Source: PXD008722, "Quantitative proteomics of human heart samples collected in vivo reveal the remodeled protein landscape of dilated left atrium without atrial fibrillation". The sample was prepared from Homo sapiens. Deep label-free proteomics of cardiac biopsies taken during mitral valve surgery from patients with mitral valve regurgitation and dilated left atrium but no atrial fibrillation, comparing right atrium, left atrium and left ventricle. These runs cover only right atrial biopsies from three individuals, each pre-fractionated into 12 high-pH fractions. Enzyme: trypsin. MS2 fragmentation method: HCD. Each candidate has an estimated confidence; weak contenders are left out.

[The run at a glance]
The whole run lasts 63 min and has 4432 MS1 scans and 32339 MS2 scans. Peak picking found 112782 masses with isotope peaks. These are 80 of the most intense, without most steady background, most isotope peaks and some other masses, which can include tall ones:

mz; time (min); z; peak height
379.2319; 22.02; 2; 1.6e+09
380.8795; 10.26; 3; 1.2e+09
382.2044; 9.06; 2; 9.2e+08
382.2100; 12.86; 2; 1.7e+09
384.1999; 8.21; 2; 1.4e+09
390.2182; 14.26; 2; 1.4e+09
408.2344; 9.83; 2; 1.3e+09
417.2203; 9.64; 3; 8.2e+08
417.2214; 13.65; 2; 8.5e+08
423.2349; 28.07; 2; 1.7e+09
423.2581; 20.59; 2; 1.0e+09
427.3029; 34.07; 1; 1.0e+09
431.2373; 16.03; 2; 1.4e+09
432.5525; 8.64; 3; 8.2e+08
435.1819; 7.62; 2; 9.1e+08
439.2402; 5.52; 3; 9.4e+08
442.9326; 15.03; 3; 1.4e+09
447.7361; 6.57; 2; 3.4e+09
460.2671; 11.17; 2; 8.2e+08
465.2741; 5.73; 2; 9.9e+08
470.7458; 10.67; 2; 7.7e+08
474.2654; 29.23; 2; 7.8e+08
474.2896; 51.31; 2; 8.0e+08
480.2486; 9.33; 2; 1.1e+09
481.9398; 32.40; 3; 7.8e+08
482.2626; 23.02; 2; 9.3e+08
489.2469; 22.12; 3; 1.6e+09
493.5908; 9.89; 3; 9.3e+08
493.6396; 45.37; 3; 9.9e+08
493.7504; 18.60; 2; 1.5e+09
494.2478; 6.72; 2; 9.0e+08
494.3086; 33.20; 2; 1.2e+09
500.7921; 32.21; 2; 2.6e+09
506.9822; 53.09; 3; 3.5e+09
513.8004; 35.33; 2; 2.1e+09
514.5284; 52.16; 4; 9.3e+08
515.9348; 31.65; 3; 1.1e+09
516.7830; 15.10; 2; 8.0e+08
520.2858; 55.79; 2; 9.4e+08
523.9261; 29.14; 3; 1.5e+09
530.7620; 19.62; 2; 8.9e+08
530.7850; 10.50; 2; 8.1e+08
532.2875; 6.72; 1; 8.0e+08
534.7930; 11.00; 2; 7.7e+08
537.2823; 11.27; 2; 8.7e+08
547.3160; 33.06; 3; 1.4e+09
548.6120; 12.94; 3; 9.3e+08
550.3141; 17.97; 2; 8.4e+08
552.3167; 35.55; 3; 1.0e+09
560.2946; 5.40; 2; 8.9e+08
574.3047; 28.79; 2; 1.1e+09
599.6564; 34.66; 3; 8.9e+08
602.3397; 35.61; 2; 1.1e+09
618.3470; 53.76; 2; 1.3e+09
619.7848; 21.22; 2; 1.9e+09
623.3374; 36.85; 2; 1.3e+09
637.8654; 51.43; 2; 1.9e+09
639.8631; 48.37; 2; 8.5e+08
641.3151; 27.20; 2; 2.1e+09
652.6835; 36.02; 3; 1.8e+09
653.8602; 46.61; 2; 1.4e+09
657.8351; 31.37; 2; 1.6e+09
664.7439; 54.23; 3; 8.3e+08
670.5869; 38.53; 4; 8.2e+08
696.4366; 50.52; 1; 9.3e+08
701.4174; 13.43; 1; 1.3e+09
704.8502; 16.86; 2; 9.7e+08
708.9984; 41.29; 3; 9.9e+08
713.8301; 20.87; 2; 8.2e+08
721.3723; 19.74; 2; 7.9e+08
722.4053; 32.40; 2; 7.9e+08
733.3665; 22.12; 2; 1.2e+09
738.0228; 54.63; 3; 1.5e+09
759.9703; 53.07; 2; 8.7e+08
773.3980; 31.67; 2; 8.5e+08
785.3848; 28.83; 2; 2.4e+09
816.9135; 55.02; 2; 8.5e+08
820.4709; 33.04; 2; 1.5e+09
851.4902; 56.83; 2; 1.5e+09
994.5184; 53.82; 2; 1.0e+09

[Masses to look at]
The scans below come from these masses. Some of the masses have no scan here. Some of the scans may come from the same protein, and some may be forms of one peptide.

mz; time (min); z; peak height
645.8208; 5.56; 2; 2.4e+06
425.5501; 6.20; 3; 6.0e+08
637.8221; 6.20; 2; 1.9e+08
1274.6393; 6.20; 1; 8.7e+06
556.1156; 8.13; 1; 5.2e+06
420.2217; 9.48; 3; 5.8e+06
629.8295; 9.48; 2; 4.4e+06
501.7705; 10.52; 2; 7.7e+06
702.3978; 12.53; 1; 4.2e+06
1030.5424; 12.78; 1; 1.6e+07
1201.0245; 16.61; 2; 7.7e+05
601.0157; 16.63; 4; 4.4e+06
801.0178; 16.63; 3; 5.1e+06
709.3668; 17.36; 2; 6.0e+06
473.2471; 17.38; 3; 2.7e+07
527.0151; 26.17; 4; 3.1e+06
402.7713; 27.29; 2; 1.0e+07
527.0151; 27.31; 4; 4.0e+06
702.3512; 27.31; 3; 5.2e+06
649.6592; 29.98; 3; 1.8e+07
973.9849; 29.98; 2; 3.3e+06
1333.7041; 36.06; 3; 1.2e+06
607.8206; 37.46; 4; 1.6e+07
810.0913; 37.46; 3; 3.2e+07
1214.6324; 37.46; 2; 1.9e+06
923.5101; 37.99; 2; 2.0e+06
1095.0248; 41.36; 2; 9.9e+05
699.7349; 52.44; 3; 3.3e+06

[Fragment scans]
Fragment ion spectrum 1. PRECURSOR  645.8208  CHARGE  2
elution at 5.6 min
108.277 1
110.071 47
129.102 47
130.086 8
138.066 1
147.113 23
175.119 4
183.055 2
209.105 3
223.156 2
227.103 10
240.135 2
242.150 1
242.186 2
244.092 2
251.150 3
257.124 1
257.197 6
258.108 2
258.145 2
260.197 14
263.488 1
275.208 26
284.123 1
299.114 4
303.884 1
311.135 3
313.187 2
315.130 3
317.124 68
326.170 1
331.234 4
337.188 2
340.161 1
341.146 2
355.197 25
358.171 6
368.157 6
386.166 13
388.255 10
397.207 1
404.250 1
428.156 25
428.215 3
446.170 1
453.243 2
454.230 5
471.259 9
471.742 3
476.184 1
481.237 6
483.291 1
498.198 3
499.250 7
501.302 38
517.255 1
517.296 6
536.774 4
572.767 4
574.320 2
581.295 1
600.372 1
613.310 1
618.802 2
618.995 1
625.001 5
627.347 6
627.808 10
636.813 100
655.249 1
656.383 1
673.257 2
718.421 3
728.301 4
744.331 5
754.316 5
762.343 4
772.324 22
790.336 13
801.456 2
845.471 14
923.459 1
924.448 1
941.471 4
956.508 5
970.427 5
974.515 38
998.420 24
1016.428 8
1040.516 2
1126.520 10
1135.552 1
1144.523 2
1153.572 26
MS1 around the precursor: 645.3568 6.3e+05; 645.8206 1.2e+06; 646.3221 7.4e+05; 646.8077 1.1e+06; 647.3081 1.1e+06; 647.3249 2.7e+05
ID: unknown

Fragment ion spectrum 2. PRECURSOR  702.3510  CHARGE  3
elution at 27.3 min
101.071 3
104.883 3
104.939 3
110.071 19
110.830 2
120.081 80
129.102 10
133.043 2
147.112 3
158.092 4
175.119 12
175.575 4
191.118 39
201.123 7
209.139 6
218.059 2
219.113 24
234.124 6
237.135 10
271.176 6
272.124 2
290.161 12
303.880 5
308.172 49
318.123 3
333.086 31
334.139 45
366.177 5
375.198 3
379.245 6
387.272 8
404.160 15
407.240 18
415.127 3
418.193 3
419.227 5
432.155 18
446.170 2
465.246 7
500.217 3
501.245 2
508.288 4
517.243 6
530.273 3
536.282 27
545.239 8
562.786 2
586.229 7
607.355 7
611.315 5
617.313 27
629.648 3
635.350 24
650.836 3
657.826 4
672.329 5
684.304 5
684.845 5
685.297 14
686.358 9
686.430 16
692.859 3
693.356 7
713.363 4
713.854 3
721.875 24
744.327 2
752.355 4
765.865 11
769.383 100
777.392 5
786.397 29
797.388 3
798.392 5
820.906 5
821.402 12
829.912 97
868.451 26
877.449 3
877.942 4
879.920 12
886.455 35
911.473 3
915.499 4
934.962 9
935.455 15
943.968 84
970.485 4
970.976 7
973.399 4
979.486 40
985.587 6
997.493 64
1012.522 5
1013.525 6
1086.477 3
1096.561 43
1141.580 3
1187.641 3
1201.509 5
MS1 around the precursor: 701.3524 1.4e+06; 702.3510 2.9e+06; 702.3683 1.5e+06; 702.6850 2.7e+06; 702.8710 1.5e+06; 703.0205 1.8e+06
ID: FADLSEAANRN[Deamidated]NDALRQAK
Probability: 0.60
Next best: FADLSEAAN[Deamidated]RNNDALRQAK (0.40)
Positional isomers that this scan does not fully resolve.
Interpreted peaks under the best match: 101.07 -> imm Q; 120.08 -> imm F; 129.10 -> y1-H2O; 147.11 -> y1; 191.12 -> a2; 201.12 -> y2-NH3; 219.11 -> b2; 272.12 -> int EAA; 334.14 -> b3; 500.22 -> int NRN[Deamidated]N; 629.65 -> y17+++; 650.84 -> y11++; 686.36 -> y12++; 686.43 -> y6; 713.36 -> y13-NH3++; 721.88 -> y13++; 777.39 -> y14-H2O++; 786.40 -> y14++; 820.91 -> y15-H2O++; 821.40 -> y15-NH3++; 829.91 -> y15++; 877.45 -> y16-H2O++; 877.94 -> y16-NH3++; 886.46 -> y16++; 915.50 -> y8; 934.96 -> y17-H2O++; 943.97 -> y17++; 970.49 -> y18-H2O++; 979.49 -> y18++; 1012.52 -> y9-H2O; 1013.53 -> y9-H2O iso1

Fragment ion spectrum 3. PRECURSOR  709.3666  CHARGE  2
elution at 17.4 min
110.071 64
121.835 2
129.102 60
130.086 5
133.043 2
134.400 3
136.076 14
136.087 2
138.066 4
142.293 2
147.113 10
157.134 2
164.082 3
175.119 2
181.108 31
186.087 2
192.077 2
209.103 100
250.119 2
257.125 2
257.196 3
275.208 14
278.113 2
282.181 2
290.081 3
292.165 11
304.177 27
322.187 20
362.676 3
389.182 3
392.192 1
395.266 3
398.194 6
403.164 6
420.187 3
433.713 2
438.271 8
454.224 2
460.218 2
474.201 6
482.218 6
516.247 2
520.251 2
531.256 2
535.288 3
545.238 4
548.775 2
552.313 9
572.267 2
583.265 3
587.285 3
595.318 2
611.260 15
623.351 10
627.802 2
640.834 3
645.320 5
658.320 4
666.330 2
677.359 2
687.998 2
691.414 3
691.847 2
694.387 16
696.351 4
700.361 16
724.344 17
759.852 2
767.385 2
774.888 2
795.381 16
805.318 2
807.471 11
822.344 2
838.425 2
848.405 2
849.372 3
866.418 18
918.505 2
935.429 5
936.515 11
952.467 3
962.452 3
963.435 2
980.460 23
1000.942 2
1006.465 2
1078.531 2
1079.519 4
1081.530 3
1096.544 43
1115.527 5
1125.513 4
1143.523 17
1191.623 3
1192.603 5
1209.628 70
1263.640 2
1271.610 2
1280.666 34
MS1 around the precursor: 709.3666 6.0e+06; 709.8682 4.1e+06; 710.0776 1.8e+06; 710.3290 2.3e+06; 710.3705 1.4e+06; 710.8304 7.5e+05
ID: HAIC[Carbamidomethyl]EIAANYKK
Probability: 0.99
Interpreted peaks: 110.07 -> imm H; 129.10 -> y1-H2O; 130.09 -> y1-NH3; 133.04 -> imm C(cam); 136.08 -> imm Y; 147.11 -> y1; 181.11 -> a2; 186.09 -> int AN; 209.10 -> b2; 250.12 -> int NY-CO; 257.13 -> int AAN; 257.20 -> y2-H2O; 275.21 -> y2; 278.11 -> int NY; 290.08 -> int C[Carbamidomethyl]E; 292.17 -> int YK; 304.18 -> b3-H2O; 322.19 -> b3; 362.68 -> b6++; 398.19 -> b7++; 403.16 -> int IC[Carbamidomethyl]E; 420.19 -> int AANY; 433.71 -> b8++; 438.27 -> y3; 454.22 -> a4; 474.20 -> int AIC[Carbamidomethyl]E; 482.22 -> b4; 516.25 -> int IC[Carbamidomethyl]EI; 535.29 -> y4-NH3; 548.78 -> y9++; 552.31 -> y4; 572.27 -> b10++; 583.27 -> a5; 611.26 -> b5; 623.35 -> y5; 627.80 -> b11-NH3++; 640.83 -> y11++; 677.36 -> y6-NH3; 694.39 -> y6; 696.35 -> a6; 700.36 -> prec-H2O++; 724.34 -> b6; 767.39 -> a7; 795.38 -> b7; 807.47 -> y7; 838.43 -> a8; 848.41 -> b8-H2O; 866.42 -> b8; 918.51 -> y8-H2O; 936.52 -> y8; 952.47 -> a9; 962.45 -> b9-H2O; 963.44 -> b9-NH3; 980.46 -> b9; 1078.53 -> y9-H2O; 1079.52 -> y9-NH3; 1096.54 -> y9; 1115.53 -> a10; 1125.51 -> b10-H2O; 1143.52 -> b10; 1191.62 -> y10-H2O; 1192.60 -> y10-NH3; 1209.63 -> y10; 1263.64 -> y11-NH3; 1271.61 -> b11; 1280.67 -> y11

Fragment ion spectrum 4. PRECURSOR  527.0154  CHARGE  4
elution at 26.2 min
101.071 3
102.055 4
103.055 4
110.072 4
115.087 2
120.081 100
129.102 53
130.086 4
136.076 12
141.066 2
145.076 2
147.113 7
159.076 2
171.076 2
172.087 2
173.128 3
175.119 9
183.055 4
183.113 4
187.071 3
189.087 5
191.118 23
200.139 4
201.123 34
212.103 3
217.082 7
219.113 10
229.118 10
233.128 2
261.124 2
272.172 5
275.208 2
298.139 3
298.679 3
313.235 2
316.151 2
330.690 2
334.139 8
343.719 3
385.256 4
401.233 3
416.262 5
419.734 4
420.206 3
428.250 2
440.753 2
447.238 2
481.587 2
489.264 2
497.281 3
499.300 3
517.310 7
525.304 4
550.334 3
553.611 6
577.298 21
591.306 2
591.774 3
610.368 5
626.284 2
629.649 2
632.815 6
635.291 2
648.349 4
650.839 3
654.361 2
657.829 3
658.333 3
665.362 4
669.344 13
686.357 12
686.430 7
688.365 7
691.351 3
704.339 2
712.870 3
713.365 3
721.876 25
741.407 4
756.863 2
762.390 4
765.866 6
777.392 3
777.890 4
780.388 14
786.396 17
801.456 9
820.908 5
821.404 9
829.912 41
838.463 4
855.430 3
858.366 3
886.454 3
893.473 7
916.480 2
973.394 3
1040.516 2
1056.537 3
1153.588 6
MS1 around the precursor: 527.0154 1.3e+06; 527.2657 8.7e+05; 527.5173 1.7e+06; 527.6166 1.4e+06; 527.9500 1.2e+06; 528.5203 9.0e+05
ID: FADLSEAANRNN[Deamidated]DALRQAK
Probability: 0.80
Next best: FADLSEAAN[Deamidated]RNNDALRQAK (0.10); FADLSEAANRN[Deamidated]NDALRQAK (0.10)
Positional isomers that this scan does not fully resolve.
Interpreted peaks under the best match: 101.07 -> imm Q; 102.06 -> imm E; 120.08 -> imm F; 129.10 -> y1-H2O; 130.09 -> y1-NH3; 147.11 -> y1; 159.08 -> int AD-CO; 187.07 -> int AD; 189.09 -> int SE-CO; 191.12 -> a2; 200.14 -> y2-H2O; 201.12 -> y2-NH3; 217.08 -> int SE; 219.11 -> b2; 229.12 -> int DL; 298.14 -> int DLS-H2O; 316.15 -> int DLS; 334.14 -> b3; 343.72 -> y6++; 401.23 -> y7++; 481.59 -> y13+++; 553.61 -> y15+++; 591.31 -> y16+++; 629.65 -> y17+++; 650.84 -> y11++; 686.36 -> y12++; 686.43 -> y6; 712.87 -> y13-H2O++; 713.37 -> y13-NH3++; 721.88 -> y13++; 777.39 -> y14-H2O++; 777.89 -> y14-NH3++; 786.40 -> y14++; 801.46 -> y7; 820.91 -> y15-H2O++; 821.40 -> y15-NH3++; 829.91 -> y15++; 886.45 -> y16++; 916.48 -> y8

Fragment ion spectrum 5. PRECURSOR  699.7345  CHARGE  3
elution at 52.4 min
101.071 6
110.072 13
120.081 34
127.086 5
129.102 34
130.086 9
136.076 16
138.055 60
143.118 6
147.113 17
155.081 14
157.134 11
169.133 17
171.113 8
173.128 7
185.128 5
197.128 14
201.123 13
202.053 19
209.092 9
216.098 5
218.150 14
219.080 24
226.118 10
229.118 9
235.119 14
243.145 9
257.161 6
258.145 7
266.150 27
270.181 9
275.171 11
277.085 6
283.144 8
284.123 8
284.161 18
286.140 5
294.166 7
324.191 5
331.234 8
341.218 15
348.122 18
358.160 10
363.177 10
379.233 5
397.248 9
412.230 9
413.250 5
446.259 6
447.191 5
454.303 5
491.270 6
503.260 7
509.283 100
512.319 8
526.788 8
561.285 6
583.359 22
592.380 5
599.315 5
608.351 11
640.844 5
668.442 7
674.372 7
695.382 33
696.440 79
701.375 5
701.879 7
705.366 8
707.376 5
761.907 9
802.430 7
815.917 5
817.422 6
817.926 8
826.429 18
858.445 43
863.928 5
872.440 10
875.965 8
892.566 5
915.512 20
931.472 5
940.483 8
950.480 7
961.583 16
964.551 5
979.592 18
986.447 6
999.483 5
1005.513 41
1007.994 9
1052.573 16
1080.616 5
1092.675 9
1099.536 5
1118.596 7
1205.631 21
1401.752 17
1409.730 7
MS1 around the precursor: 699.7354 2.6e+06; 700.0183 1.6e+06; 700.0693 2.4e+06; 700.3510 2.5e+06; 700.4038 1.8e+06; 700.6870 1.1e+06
ID: NKGLVAIPVSIFYSVPHQK
Probability: 0.99
Interpreted peaks: 101.07 -> imm Q; 110.07 -> imm H; 120.08 -> imm F; 129.10 -> y1-H2O; 130.09 -> y1-NH3; 136.08 -> imm Y; 143.12 -> int GL-CO; 147.11 -> y1; 157.13 -> int AI-CO; 169.13 -> int PV-CO; 171.11 -> int GL; 173.13 -> int SI-CO; 185.13 -> int AI; 197.13 -> int PV; 201.12 -> int SI; 226.12 -> b2-NH3; 235.12 -> int PH; 243.15 -> b2; 257.16 -> y2-H2O; 258.15 -> y2-NH3; 266.15 -> int PVS-H2O; 270.18 -> int GLV; 275.17 -> y2; 284.16 -> int PVS; 341.22 -> int GLVA; 363.18 -> int PHQ; 397.25 -> b8++; 412.23 -> y3; 413.25 -> b4; 491.27 -> y4-H2O; 503.26 -> y8++; 509.28 -> y4; 512.32 -> b5; 583.36 -> b6; 608.35 -> y5; 668.44 -> a7; 695.38 -> y6; 696.44 -> b7; 701.38 -> y12++; 701.88 -> y12++ iso1; 707.38 -> int PVSIFY; 858.45 -> y7; 892.57 -> b9; 961.58 -> b10-H2O; 979.59 -> b10; 1005.51 -> y8; 1092.68 -> b11; 1118.60 -> y9; 1205.63 -> y10; 1401.75 -> y12

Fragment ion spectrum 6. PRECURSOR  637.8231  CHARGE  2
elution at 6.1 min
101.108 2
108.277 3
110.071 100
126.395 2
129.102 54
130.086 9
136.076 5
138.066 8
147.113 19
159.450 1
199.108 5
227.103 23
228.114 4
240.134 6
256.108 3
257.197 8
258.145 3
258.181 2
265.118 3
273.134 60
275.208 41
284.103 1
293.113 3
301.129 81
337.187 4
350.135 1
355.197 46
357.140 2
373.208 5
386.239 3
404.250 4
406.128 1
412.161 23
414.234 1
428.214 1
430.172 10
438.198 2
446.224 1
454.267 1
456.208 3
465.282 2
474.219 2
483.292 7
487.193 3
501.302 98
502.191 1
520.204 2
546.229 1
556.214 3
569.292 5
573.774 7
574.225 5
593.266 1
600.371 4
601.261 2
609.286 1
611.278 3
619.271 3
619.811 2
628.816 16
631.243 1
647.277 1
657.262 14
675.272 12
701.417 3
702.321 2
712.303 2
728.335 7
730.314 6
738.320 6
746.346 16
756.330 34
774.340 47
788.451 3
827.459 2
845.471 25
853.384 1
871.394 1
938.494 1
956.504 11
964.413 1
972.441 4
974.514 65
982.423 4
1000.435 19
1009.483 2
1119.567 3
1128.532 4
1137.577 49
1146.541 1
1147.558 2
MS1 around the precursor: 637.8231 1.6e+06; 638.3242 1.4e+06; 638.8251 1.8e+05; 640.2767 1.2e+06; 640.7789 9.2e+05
ID: HYEGSTVPEKK
Probability: 0.99
Interpreted peaks: 101.11 -> imm K; 110.07 -> imm H; 129.10 -> y1-H2O; 130.09 -> y1-NH3; 136.08 -> imm Y; 147.11 -> y1; 199.11 -> int PE-CO; 227.10 -> int PE; 240.13 -> int EK-H2O; 257.20 -> y2-H2O; 258.15 -> int EK; 258.18 -> y2-NH3; 265.12 -> int YE-CO; 273.13 -> a2; 275.21 -> y2; 293.11 -> int YE; 301.13 -> b2; 337.19 -> int PEK-H2O; 350.14 -> int YEG; 355.20 -> int PEK; 386.24 -> y3-H2O; 404.25 -> y3; 412.16 -> b3-H2O; 414.23 -> y8-H2O++; 430.17 -> b3; 454.27 -> int VPEK; 483.29 -> y4-H2O; 487.19 -> b4; 501.30 -> y4; 546.23 -> a5; 556.21 -> b5-H2O; 569.29 -> y10++; 574.23 -> b5; 600.37 -> y5; 628.82 -> prec-H2O++; 647.28 -> a6; 657.26 -> b6-H2O; 675.27 -> b6; 701.42 -> y6; 746.35 -> a7; 756.33 -> b7-H2O; 774.34 -> b7; 788.45 -> y7; 827.46 -> y8-H2O; 845.47 -> y8; 853.38 -> b8-H2O; 871.39 -> b8; 956.50 -> y9-H2O; 972.44 -> a9; 974.51 -> y9; 982.42 -> b9-H2O; 1000.44 -> b9; 1119.57 -> y10-H2O; 1128.53 -> b10; 1137.58 -> y10

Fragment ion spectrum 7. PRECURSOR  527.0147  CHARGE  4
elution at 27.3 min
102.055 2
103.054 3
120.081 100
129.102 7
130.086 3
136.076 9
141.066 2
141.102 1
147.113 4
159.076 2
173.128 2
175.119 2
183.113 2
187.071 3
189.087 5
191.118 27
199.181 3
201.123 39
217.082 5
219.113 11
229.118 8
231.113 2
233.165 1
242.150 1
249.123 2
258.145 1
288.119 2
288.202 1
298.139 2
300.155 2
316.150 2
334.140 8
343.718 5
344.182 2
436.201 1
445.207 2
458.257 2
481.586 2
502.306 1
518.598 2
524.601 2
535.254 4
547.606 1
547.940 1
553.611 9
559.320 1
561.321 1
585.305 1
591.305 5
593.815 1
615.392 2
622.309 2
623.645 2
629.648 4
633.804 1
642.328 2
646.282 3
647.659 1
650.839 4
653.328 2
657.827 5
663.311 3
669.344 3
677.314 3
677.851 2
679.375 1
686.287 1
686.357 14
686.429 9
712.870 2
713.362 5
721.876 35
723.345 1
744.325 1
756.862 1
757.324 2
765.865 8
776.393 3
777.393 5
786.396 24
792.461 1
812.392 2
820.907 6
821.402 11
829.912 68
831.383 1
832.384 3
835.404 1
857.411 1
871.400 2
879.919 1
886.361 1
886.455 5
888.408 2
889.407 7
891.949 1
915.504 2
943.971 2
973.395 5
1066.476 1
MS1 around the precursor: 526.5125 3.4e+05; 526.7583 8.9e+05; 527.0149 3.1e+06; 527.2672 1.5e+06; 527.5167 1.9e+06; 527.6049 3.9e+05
ID: FADLSEAANRN[Deamidated]NDALRQAK
Probability: 0.85
Next best: FADLSEAAN[Deamidated]RNNDALRQAK (0.10)
Positional isomers that this scan does not fully resolve.
Interpreted peaks under the best match: 102.06 -> imm E; 120.08 -> imm F; 129.10 -> y1-H2O; 130.09 -> y1-NH3; 147.11 -> y1; 159.08 -> int AD-CO; 187.07 -> int AD; 189.09 -> int SE-CO; 191.12 -> a2; 201.12 -> y2-NH3; 217.08 -> int SE; 219.11 -> b2; 229.12 -> int DL; 288.12 -> int SEA; 298.14 -> int DLS-H2O; 300.16 -> int ADL; 316.15 -> int DLS; 334.14 -> b3; 343.72 -> y6++; 344.18 -> y9+++; 458.26 -> y8++; 481.59 -> y13+++; 502.31 -> y4; 524.60 -> y14+++; 553.61 -> y15+++; 585.31 -> y10-NH3++; 591.31 -> y16+++; 593.82 -> y10++; 615.39 -> y5; 629.65 -> y17+++; 642.33 -> y11-NH3++; 650.84 -> y11++; 653.33 -> y18+++; 686.36 -> y12++; 686.43 -> y6; 712.87 -> y13-H2O++; 713.36 -> y13-NH3++; 721.88 -> y13++; 777.39 -> y14-H2O++; 786.40 -> y14++; 820.91 -> y15-H2O++; 821.40 -> y15-NH3++; 829.91 -> y15++; 886.46 -> y16++; 915.50 -> y8; 943.97 -> y17++

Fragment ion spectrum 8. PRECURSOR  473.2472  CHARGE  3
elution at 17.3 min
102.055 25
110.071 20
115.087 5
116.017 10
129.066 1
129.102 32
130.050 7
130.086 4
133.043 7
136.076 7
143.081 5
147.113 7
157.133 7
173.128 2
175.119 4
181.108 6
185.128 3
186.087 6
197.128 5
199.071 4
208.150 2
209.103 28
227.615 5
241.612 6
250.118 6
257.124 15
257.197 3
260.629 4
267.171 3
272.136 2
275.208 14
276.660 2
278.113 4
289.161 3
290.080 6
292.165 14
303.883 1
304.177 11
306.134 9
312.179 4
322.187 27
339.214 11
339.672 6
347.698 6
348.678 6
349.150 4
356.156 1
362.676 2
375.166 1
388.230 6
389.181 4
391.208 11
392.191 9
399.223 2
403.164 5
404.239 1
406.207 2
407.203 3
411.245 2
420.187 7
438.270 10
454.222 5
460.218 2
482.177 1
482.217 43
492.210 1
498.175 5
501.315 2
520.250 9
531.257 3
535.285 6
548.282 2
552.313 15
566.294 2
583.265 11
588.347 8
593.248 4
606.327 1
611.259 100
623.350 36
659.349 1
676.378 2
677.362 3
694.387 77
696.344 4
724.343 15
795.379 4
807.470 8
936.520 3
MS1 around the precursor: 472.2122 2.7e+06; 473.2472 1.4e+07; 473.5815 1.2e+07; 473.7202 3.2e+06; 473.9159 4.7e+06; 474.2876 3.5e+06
The same neutral mass as scan 3, at another charge and at about the same time. Shared peaks include scan 3's y1, y2, y3, y4, y5, y6, y7 and y8.
ID: HAIC[Carbamidomethyl]EIAANYKK
Probability: 0.99
Interpreted peaks: 102.06 -> imm E; 110.07 -> imm H; 115.09 -> int AA-CO; 129.10 -> y1-H2O; 130.09 -> y1-NH3; 133.04 -> imm C(cam); 136.08 -> imm Y; 143.08 -> int AA; 147.11 -> y1; 157.13 -> int AI-CO; 181.11 -> a2; 185.13 -> int AI; 186.09 -> int AN; 209.10 -> b2; 241.61 -> b4++; 250.12 -> int NY-CO; 257.12 -> int AAN; 257.20 -> y2-H2O; 275.21 -> y2; 276.66 -> y4++; 278.11 -> int NY; 290.08 -> int C[Carbamidomethyl]E; 292.17 -> int YK; 304.18 -> b3-H2O; 306.13 -> b5++; 312.18 -> y5++; 322.19 -> b3; 347.70 -> y6++; 349.15 -> int ANY; 362.68 -> b6++; 403.16 -> int IC[Carbamidomethyl]E; 404.24 -> y7++; 406.21 -> int NYK; 420.19 -> int AANY; 438.27 -> y3; 454.22 -> a4; 482.22 -> b4; 535.29 -> y4-NH3; 552.31 -> y4; 583.27 -> a5; 593.25 -> b5-H2O; 606.33 -> y5-NH3; 611.26 -> b5; 623.35 -> y5; 677.36 -> y6-NH3; 694.39 -> y6; 696.34 -> a6; 724.34 -> b6; 795.38 -> b7; 807.47 -> y7; 936.52 -> y8

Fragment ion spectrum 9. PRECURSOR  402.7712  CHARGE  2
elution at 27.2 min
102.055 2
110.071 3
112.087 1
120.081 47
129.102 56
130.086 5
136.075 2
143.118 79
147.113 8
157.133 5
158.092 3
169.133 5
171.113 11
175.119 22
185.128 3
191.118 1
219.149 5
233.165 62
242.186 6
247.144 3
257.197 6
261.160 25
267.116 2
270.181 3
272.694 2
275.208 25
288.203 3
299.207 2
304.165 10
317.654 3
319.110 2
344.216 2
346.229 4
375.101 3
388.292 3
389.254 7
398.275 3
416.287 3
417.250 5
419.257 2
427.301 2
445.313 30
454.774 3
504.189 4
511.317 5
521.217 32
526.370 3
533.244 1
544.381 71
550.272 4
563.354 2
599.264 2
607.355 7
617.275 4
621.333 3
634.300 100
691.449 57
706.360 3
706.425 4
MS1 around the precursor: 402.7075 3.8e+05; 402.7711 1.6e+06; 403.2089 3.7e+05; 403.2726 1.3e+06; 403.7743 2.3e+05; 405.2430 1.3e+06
ID: LFKGVLK
Probability: 0.85
Interpreted peaks: 120.08 -> imm F; 129.10 -> y1-H2O; 130.09 -> y1-NH3; 147.11 -> y1; 233.17 -> a2; 242.19 -> y2-H2O; 261.16 -> b2; 270.18 -> int GVL; 272.69 -> y5++; 346.23 -> y6++; 389.25 -> b3; 398.28 -> y4-H2O; 416.29 -> y4; 544.38 -> y5; 691.45 -> y6

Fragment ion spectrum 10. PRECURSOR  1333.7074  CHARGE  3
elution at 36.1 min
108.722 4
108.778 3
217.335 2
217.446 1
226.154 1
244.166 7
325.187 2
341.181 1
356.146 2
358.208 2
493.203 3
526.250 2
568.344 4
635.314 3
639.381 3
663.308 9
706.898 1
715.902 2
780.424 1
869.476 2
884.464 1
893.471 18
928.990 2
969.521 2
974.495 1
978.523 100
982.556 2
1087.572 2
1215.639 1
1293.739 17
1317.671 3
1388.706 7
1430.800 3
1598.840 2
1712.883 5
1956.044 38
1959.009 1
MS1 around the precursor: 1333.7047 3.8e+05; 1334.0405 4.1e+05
ID: none found

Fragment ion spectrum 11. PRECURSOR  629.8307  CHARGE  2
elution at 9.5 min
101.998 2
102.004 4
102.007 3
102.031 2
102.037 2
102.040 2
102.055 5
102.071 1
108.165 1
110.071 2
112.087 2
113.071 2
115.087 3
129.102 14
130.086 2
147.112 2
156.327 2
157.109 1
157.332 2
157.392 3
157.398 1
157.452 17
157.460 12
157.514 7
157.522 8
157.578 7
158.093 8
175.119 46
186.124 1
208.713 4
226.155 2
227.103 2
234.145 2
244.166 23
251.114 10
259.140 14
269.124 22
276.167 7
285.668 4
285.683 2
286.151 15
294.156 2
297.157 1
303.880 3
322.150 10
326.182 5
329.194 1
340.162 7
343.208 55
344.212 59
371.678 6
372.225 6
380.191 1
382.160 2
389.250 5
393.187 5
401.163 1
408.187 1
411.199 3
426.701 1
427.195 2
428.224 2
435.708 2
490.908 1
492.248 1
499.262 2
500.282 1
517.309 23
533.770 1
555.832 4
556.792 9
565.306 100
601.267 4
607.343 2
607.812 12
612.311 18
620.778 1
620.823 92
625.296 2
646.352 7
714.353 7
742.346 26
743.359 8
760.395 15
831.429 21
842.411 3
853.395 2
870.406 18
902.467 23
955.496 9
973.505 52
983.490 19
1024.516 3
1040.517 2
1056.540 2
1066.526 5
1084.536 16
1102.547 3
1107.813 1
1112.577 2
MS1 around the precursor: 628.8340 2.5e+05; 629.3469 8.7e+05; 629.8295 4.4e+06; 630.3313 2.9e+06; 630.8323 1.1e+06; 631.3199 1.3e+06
ID: ERAAANEQLTR
Probability: 0.99
Interpreted peaks: 102.06 -> a1; 112.09 -> imm R-NH3; 157.11 -> y1-H2O; 158.09 -> y1-NH3; 175.12 -> y1; 259.14 -> y2-NH3; 269.12 -> b2-NH3; 276.17 -> y2; 286.15 -> b2; 329.19 -> a3; 340.16 -> b3-NH3; 371.68 -> b7++; 372.23 -> y3-NH3; 389.25 -> y3; 411.20 -> b4-NH3; 426.70 -> b8-H2O++; 427.20 -> b8-NH3++; 428.22 -> b4; 435.71 -> b8++; 492.25 -> b9++; 499.26 -> b5; 500.28 -> y4-NH3; 517.31 -> y4; 533.77 -> b10-H2O++; 556.79 -> y10-NH3++; 565.31 -> y10++; 620.82 -> prec-H2O++; 646.35 -> y5; 714.35 -> a7; 742.35 -> b7; 760.40 -> y6; 831.43 -> y7; 842.41 -> a8; 870.41 -> b8; 902.47 -> y8; 955.50 -> y9-H2O; 973.51 -> y9; 983.49 -> b9; 1056.54 -> a10; 1066.53 -> b10-H2O; 1084.54 -> b10; 1112.58 -> y10-NH3

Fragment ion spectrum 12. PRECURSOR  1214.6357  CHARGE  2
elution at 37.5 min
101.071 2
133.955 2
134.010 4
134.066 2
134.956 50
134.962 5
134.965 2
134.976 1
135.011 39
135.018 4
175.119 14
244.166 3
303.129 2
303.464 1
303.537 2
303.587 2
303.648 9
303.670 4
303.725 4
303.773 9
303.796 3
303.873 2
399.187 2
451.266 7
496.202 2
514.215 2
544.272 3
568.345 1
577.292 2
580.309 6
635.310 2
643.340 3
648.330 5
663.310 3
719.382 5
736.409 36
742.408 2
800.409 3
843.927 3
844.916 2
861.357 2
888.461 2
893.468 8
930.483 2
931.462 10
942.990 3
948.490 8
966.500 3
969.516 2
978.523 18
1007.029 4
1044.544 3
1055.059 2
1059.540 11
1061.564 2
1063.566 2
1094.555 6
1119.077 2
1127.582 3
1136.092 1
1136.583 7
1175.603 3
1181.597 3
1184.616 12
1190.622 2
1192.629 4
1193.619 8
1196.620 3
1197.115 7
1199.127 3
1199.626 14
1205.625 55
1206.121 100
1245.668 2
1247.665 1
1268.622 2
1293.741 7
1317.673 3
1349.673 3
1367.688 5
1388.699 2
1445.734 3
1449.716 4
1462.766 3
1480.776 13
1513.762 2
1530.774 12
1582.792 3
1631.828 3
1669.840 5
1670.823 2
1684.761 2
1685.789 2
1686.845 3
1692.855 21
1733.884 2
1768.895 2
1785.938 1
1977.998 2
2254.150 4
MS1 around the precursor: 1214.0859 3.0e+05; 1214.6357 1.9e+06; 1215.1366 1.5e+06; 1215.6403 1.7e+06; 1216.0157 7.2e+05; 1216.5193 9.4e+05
ID: SSQIGAVVSHQSSVIPDREYLR
Probability: 0.99
Interpreted peaks: 101.07 -> imm Q; 175.12 -> y1; 303.13 -> b3; 399.19 -> b4-NH3; 451.27 -> y3; 544.27 -> b6; 580.31 -> y4; 643.34 -> b7; 719.38 -> y5-NH3; 736.41 -> y5; 742.41 -> b8; 800.41 -> y13++; 843.93 -> y14++; 893.47 -> y15++; 930.48 -> y7-H2O; 931.46 -> y7-NH3; 942.99 -> y16++; 948.49 -> y7; 966.50 -> b10; 969.52 -> y17-H2O++; 978.52 -> y17++; 1007.03 -> y18++; 1044.54 -> y8-NH3; 1055.06 -> y19-NH3++; 1061.56 -> y8; 1063.57 -> y19++; 1094.56 -> b11; 1127.58 -> b21++; 1181.60 -> b12; 1205.63 -> prec-H2O++; 1206.12 -> prec-NH3++; 1247.67 -> y10; 1268.62 -> b13; 1317.67 -> y11-NH3; 1349.67 -> b14-H2O; 1367.69 -> b14; 1445.73 -> y12-NH3; 1462.77 -> y12; 1480.78 -> b15; 1582.79 -> y13-NH3; 1669.84 -> y14-NH3; 1686.85 -> y14; 1692.86 -> b17; 1768.90 -> y15-NH3; 1785.94 -> y15; 1978.00 -> b19; 2254.15 -> b21

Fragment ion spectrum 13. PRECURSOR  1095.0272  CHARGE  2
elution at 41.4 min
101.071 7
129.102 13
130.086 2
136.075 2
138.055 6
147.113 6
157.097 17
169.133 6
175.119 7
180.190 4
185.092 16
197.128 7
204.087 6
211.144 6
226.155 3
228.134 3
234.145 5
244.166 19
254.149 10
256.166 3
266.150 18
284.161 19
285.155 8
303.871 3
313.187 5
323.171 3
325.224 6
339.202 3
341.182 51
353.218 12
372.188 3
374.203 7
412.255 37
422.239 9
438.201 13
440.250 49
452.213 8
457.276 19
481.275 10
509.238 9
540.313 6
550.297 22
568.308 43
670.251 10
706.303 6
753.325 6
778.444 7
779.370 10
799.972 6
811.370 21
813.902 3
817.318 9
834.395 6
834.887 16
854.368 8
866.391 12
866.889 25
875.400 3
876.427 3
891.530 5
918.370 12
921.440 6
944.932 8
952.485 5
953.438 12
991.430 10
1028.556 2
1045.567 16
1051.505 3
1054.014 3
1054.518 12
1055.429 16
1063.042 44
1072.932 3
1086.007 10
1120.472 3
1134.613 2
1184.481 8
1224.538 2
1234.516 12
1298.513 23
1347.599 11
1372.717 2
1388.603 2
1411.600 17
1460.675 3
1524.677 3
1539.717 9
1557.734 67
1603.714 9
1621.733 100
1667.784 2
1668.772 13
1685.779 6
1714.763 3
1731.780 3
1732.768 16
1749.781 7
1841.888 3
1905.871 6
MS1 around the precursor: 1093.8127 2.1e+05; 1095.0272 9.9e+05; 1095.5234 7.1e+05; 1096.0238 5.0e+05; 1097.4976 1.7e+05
ID: unidentified

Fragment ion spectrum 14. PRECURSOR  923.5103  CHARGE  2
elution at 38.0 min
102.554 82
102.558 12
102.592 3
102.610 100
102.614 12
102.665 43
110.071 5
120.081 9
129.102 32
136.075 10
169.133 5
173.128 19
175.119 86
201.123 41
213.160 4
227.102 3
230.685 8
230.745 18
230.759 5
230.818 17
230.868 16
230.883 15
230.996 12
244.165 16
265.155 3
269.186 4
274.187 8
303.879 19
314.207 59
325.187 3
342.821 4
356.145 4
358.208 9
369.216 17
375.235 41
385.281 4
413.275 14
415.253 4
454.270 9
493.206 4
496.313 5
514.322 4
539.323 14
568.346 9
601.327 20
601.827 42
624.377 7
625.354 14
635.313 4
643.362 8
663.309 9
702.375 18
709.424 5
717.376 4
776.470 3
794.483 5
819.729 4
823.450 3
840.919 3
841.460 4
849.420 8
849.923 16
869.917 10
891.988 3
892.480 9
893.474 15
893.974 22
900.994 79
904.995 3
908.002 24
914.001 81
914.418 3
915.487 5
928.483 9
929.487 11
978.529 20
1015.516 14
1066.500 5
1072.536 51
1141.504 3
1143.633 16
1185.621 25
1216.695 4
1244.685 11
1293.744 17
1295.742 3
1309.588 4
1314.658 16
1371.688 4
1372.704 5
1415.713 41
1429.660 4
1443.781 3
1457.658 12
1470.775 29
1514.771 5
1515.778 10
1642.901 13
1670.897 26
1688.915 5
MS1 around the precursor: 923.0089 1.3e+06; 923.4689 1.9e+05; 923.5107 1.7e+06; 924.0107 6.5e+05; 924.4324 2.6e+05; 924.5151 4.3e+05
ID: SLLVTELGSSRTPETVR picked at isotope +1
Probability: 0.99
Interpreted peaks: 173.13 -> a2; 175.12 -> y1; 201.12 -> b2; 213.16 -> int LV; 227.10 -> int PE; 274.19 -> y2; 314.21 -> b3; 358.21 -> y3-NH3; 375.24 -> y3; 385.28 -> a4; 413.28 -> b4; 496.31 -> b5-H2O; 514.32 -> b5; 601.33 -> y5; 601.83 -> y11++; 625.35 -> b6-H2O; 643.36 -> b6; 702.38 -> y6; 841.46 -> y7-NH3; 914.00 -> prec-H2O++; 928.48 -> y8-NH3; 929.49 -> y8-NH3 iso1; 1015.52 -> y9-NH3; 1072.54 -> y10-NH3; 1143.63 -> b11; 1185.62 -> y11-NH3; 1244.69 -> b12; 1314.66 -> y12-NH3; 1415.71 -> y13-NH3; 1470.78 -> b14; 1514.77 -> y14-NH3; 1515.78 -> y14-NH3 iso1; 1642.90 -> a16; 1670.90 -> b16

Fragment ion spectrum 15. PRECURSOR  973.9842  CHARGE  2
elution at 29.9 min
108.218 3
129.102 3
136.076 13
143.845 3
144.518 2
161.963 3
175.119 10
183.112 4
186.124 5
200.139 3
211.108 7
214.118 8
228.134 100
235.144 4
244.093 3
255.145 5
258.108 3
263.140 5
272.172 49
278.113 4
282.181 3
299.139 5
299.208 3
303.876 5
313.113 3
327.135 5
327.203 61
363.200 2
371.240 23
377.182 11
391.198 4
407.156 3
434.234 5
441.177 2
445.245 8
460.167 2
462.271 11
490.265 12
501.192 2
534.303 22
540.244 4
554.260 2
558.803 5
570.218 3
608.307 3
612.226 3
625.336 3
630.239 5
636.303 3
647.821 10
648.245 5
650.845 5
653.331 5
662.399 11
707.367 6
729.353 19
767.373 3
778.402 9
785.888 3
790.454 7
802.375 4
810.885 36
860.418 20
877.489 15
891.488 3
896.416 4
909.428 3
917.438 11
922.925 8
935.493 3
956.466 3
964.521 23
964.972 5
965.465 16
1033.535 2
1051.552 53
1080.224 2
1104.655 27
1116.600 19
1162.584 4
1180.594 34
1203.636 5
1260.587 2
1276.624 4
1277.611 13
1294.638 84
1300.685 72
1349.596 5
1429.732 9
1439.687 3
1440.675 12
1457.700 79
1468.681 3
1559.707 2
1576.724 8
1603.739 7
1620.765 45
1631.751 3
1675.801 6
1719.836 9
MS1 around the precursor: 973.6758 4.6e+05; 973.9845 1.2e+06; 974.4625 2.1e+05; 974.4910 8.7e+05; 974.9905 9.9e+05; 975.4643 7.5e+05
ID: INVYYNESSSQKYVPR
Probability: 0.99
Interpreted peaks: 136.08 -> imm Y; 175.12 -> y1; 186.12 -> int NV-CO; 200.14 -> a2; 211.11 -> b2-NH3; 214.12 -> int NV; 228.13 -> b2; 235.14 -> int VY-CO; 244.09 -> int NE; 255.15 -> y2-NH3; 263.14 -> int VY; 272.17 -> y2; 278.11 -> int YN; 299.14 -> int YY-CO; 299.21 -> a3; 327.14 -> int YY; 327.20 -> b3; 371.24 -> y3; 377.18 -> int NVY; 407.16 -> int YNE; 441.18 -> int YYN; 462.27 -> a4; 490.27 -> b4; 534.30 -> y4; 540.24 -> int NVYY; 570.22 -> int YYNE; 625.34 -> a5; 636.30 -> b5-NH3; 647.82 -> y11++; 653.33 -> b5; 662.40 -> y5; 729.35 -> y12++; 767.37 -> b6; 790.45 -> y6; 802.38 -> y13-NH3++; 810.89 -> y13++; 860.42 -> y14++; 877.49 -> y7; 896.42 -> b7; 917.44 -> y15++; 964.52 -> y8; 964.97 -> prec-H2O++; 965.47 -> prec-NH3++; 1033.54 -> y9-H2O; 1051.55 -> y9; 1162.58 -> y10-H2O; 1180.59 -> y10; 1276.62 -> y11-H2O; 1277.61 -> y11-NH3; 1294.64 -> y11; 1439.69 -> y12-H2O; 1440.68 -> y12-NH3; 1457.70 -> y12; 1559.71 -> b13-NH3; 1576.72 -> b13; 1603.74 -> y13-NH3; 1620.77 -> y13; 1675.80 -> b14; 1719.84 -> y14

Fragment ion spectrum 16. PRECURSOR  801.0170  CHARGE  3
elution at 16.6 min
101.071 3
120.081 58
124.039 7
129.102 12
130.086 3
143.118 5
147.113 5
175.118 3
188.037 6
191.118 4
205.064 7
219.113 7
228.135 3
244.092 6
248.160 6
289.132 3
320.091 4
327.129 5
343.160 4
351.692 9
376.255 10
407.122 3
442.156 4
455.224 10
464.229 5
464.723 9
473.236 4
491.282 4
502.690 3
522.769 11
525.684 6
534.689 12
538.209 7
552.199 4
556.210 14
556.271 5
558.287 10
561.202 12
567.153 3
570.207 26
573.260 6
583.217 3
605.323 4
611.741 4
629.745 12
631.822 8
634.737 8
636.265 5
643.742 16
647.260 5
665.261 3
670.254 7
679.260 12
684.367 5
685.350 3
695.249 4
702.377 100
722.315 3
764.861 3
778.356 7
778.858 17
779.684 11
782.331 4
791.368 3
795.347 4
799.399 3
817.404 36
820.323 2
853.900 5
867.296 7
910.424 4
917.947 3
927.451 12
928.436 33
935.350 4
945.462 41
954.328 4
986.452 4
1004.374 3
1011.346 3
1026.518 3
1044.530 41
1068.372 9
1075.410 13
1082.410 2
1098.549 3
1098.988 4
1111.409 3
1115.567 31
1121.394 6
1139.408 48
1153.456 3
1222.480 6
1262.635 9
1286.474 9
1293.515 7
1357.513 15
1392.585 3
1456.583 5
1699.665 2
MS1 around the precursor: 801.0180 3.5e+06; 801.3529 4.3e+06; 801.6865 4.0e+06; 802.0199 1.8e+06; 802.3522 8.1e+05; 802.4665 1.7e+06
ID: GM[Oxidation]DSC[Carbamidomethyl]KGDSGGAFAVQDPNDKTK
Probability: 0.99
Interpreted peaks: 101.07 -> imm Q; 120.08 -> imm F; 129.10 -> y1-H2O; 130.09 -> y1-NH3; 147.11 -> y1; 191.12 -> int AF-CO; 205.06 -> b2; 219.11 -> int AF; 228.14 -> int VQ; 244.09 -> int QD; 248.16 -> y2; 289.13 -> int C[Carbamidomethyl]K; 320.09 -> b3; 327.13 -> int DPN; 343.16 -> int VQD; 351.69 -> y6++; 376.26 -> y3; 407.12 -> b4; 442.16 -> int DPND; 455.22 -> int PNDK; 464.23 -> y8-H2O++; 464.72 -> y8-NH3++; 473.24 -> y8++; 491.28 -> y4; 522.77 -> y9++; 525.68 -> b11-H2O++; 534.69 -> b11++; 556.27 -> int PNDKT; 558.29 -> y10++; 561.20 -> b12-H2O++; 567.15 -> b5; 570.21 -> b12++; 605.32 -> y5; 631.82 -> y11++; 634.74 -> b13-H2O++; 643.74 -> b13++; 670.25 -> b14-H2O++; 679.26 -> b14++; 684.37 -> y6-H2O; 685.35 -> y6-NH3; 695.25 -> b6; 702.38 -> y6; 779.68 -> prec-CH4SO+++; 795.35 -> prec-NH3+++; 799.40 -> y7-H2O; 817.40 -> y7; 853.90 -> y17++; 867.30 -> b8; 917.95 -> y18++; 927.45 -> y8-H2O; 928.44 -> y8-NH3; 945.46 -> y8; 954.33 -> b9; 1004.37 -> b11-CH4SO; 1011.35 -> b10; 1026.52 -> y9-H2O; 1044.53 -> y9; 1068.37 -> b11; 1075.41 -> b12-CH4SO; 1098.55 -> y10-NH3; 1098.99 -> y21++; 1111.41 -> a12; 1115.57 -> y10; 1121.39 -> b12-H2O; 1139.41 -> b12; 1222.48 -> b13-CH4SO; 1262.64 -> y11; 1286.47 -> b13; 1293.52 -> b14-CH4SO; 1357.51 -> b14; 1392.59 -> b15-CH4SO; 1456.58 -> b15; 1699.67 -> b17

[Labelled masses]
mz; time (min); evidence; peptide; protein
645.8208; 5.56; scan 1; unknown; -
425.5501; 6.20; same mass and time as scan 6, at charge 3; HYEGSTVPEKK; HP
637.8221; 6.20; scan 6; HYEGSTVPEKK; HP
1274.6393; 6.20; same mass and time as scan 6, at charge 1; HYEGSTVPEKK; HP
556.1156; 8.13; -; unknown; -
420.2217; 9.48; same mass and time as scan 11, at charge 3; ERAAANEQLTR; CHCHD3
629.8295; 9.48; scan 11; ERAAANEQLTR; CHCHD3
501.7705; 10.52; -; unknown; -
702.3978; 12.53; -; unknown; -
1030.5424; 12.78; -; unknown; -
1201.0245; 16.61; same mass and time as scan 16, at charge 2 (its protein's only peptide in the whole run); GM[Oxidation]DSC[Carbamidomethyl]KGDSGGAFAVQDPNDKTK; C1S (rests on one peptide)
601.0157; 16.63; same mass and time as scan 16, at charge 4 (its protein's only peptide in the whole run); GM[Oxidation]DSC[Carbamidomethyl]KGDSGGAFAVQDPNDKTK; C1S (rests on one peptide)
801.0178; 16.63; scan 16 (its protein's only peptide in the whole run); GM[Oxidation]DSC[Carbamidomethyl]KGDSGGAFAVQDPNDKTK; C1S (rests on one peptide)
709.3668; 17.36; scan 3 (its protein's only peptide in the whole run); HAIC[Carbamidomethyl]EIAANYKK; SPTB (rests on one peptide)
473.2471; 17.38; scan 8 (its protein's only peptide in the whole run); HAIC[Carbamidomethyl]EIAANYKK; SPTB (rests on one peptide)
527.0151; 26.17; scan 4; FADLSEAANRNN[Deamidated]DALRQAK (site uncertain); VIM
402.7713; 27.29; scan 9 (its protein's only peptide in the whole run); LFKGVLK; LIPI (rests on one peptide)
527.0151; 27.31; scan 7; FADLSEAANRN[Deamidated]NDALRQAK (site uncertain); VIM
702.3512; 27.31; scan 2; FADLSEAANRN[Deamidated]NDALRQAK (site uncertain); VIM
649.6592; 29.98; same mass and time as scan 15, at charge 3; INVYYNESSSQKYVPR; TUBB6
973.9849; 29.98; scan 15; INVYYNESSSQKYVPR; TUBB6
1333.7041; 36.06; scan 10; unknown; -
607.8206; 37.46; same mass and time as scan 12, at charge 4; SSQIGAVVSHQSSVIPDREYLR; PNPO
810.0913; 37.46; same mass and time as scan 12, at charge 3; SSQIGAVVSHQSSVIPDREYLR; PNPO
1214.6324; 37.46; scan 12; SSQIGAVVSHQSSVIPDREYLR; PNPO
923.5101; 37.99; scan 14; SLLVTELGSSRTPETVR picked at isotope +1; IMPA1
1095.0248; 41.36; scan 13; unknown; -
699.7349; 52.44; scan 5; NKGLVAIPVSIFYSVPHQK; KYAT1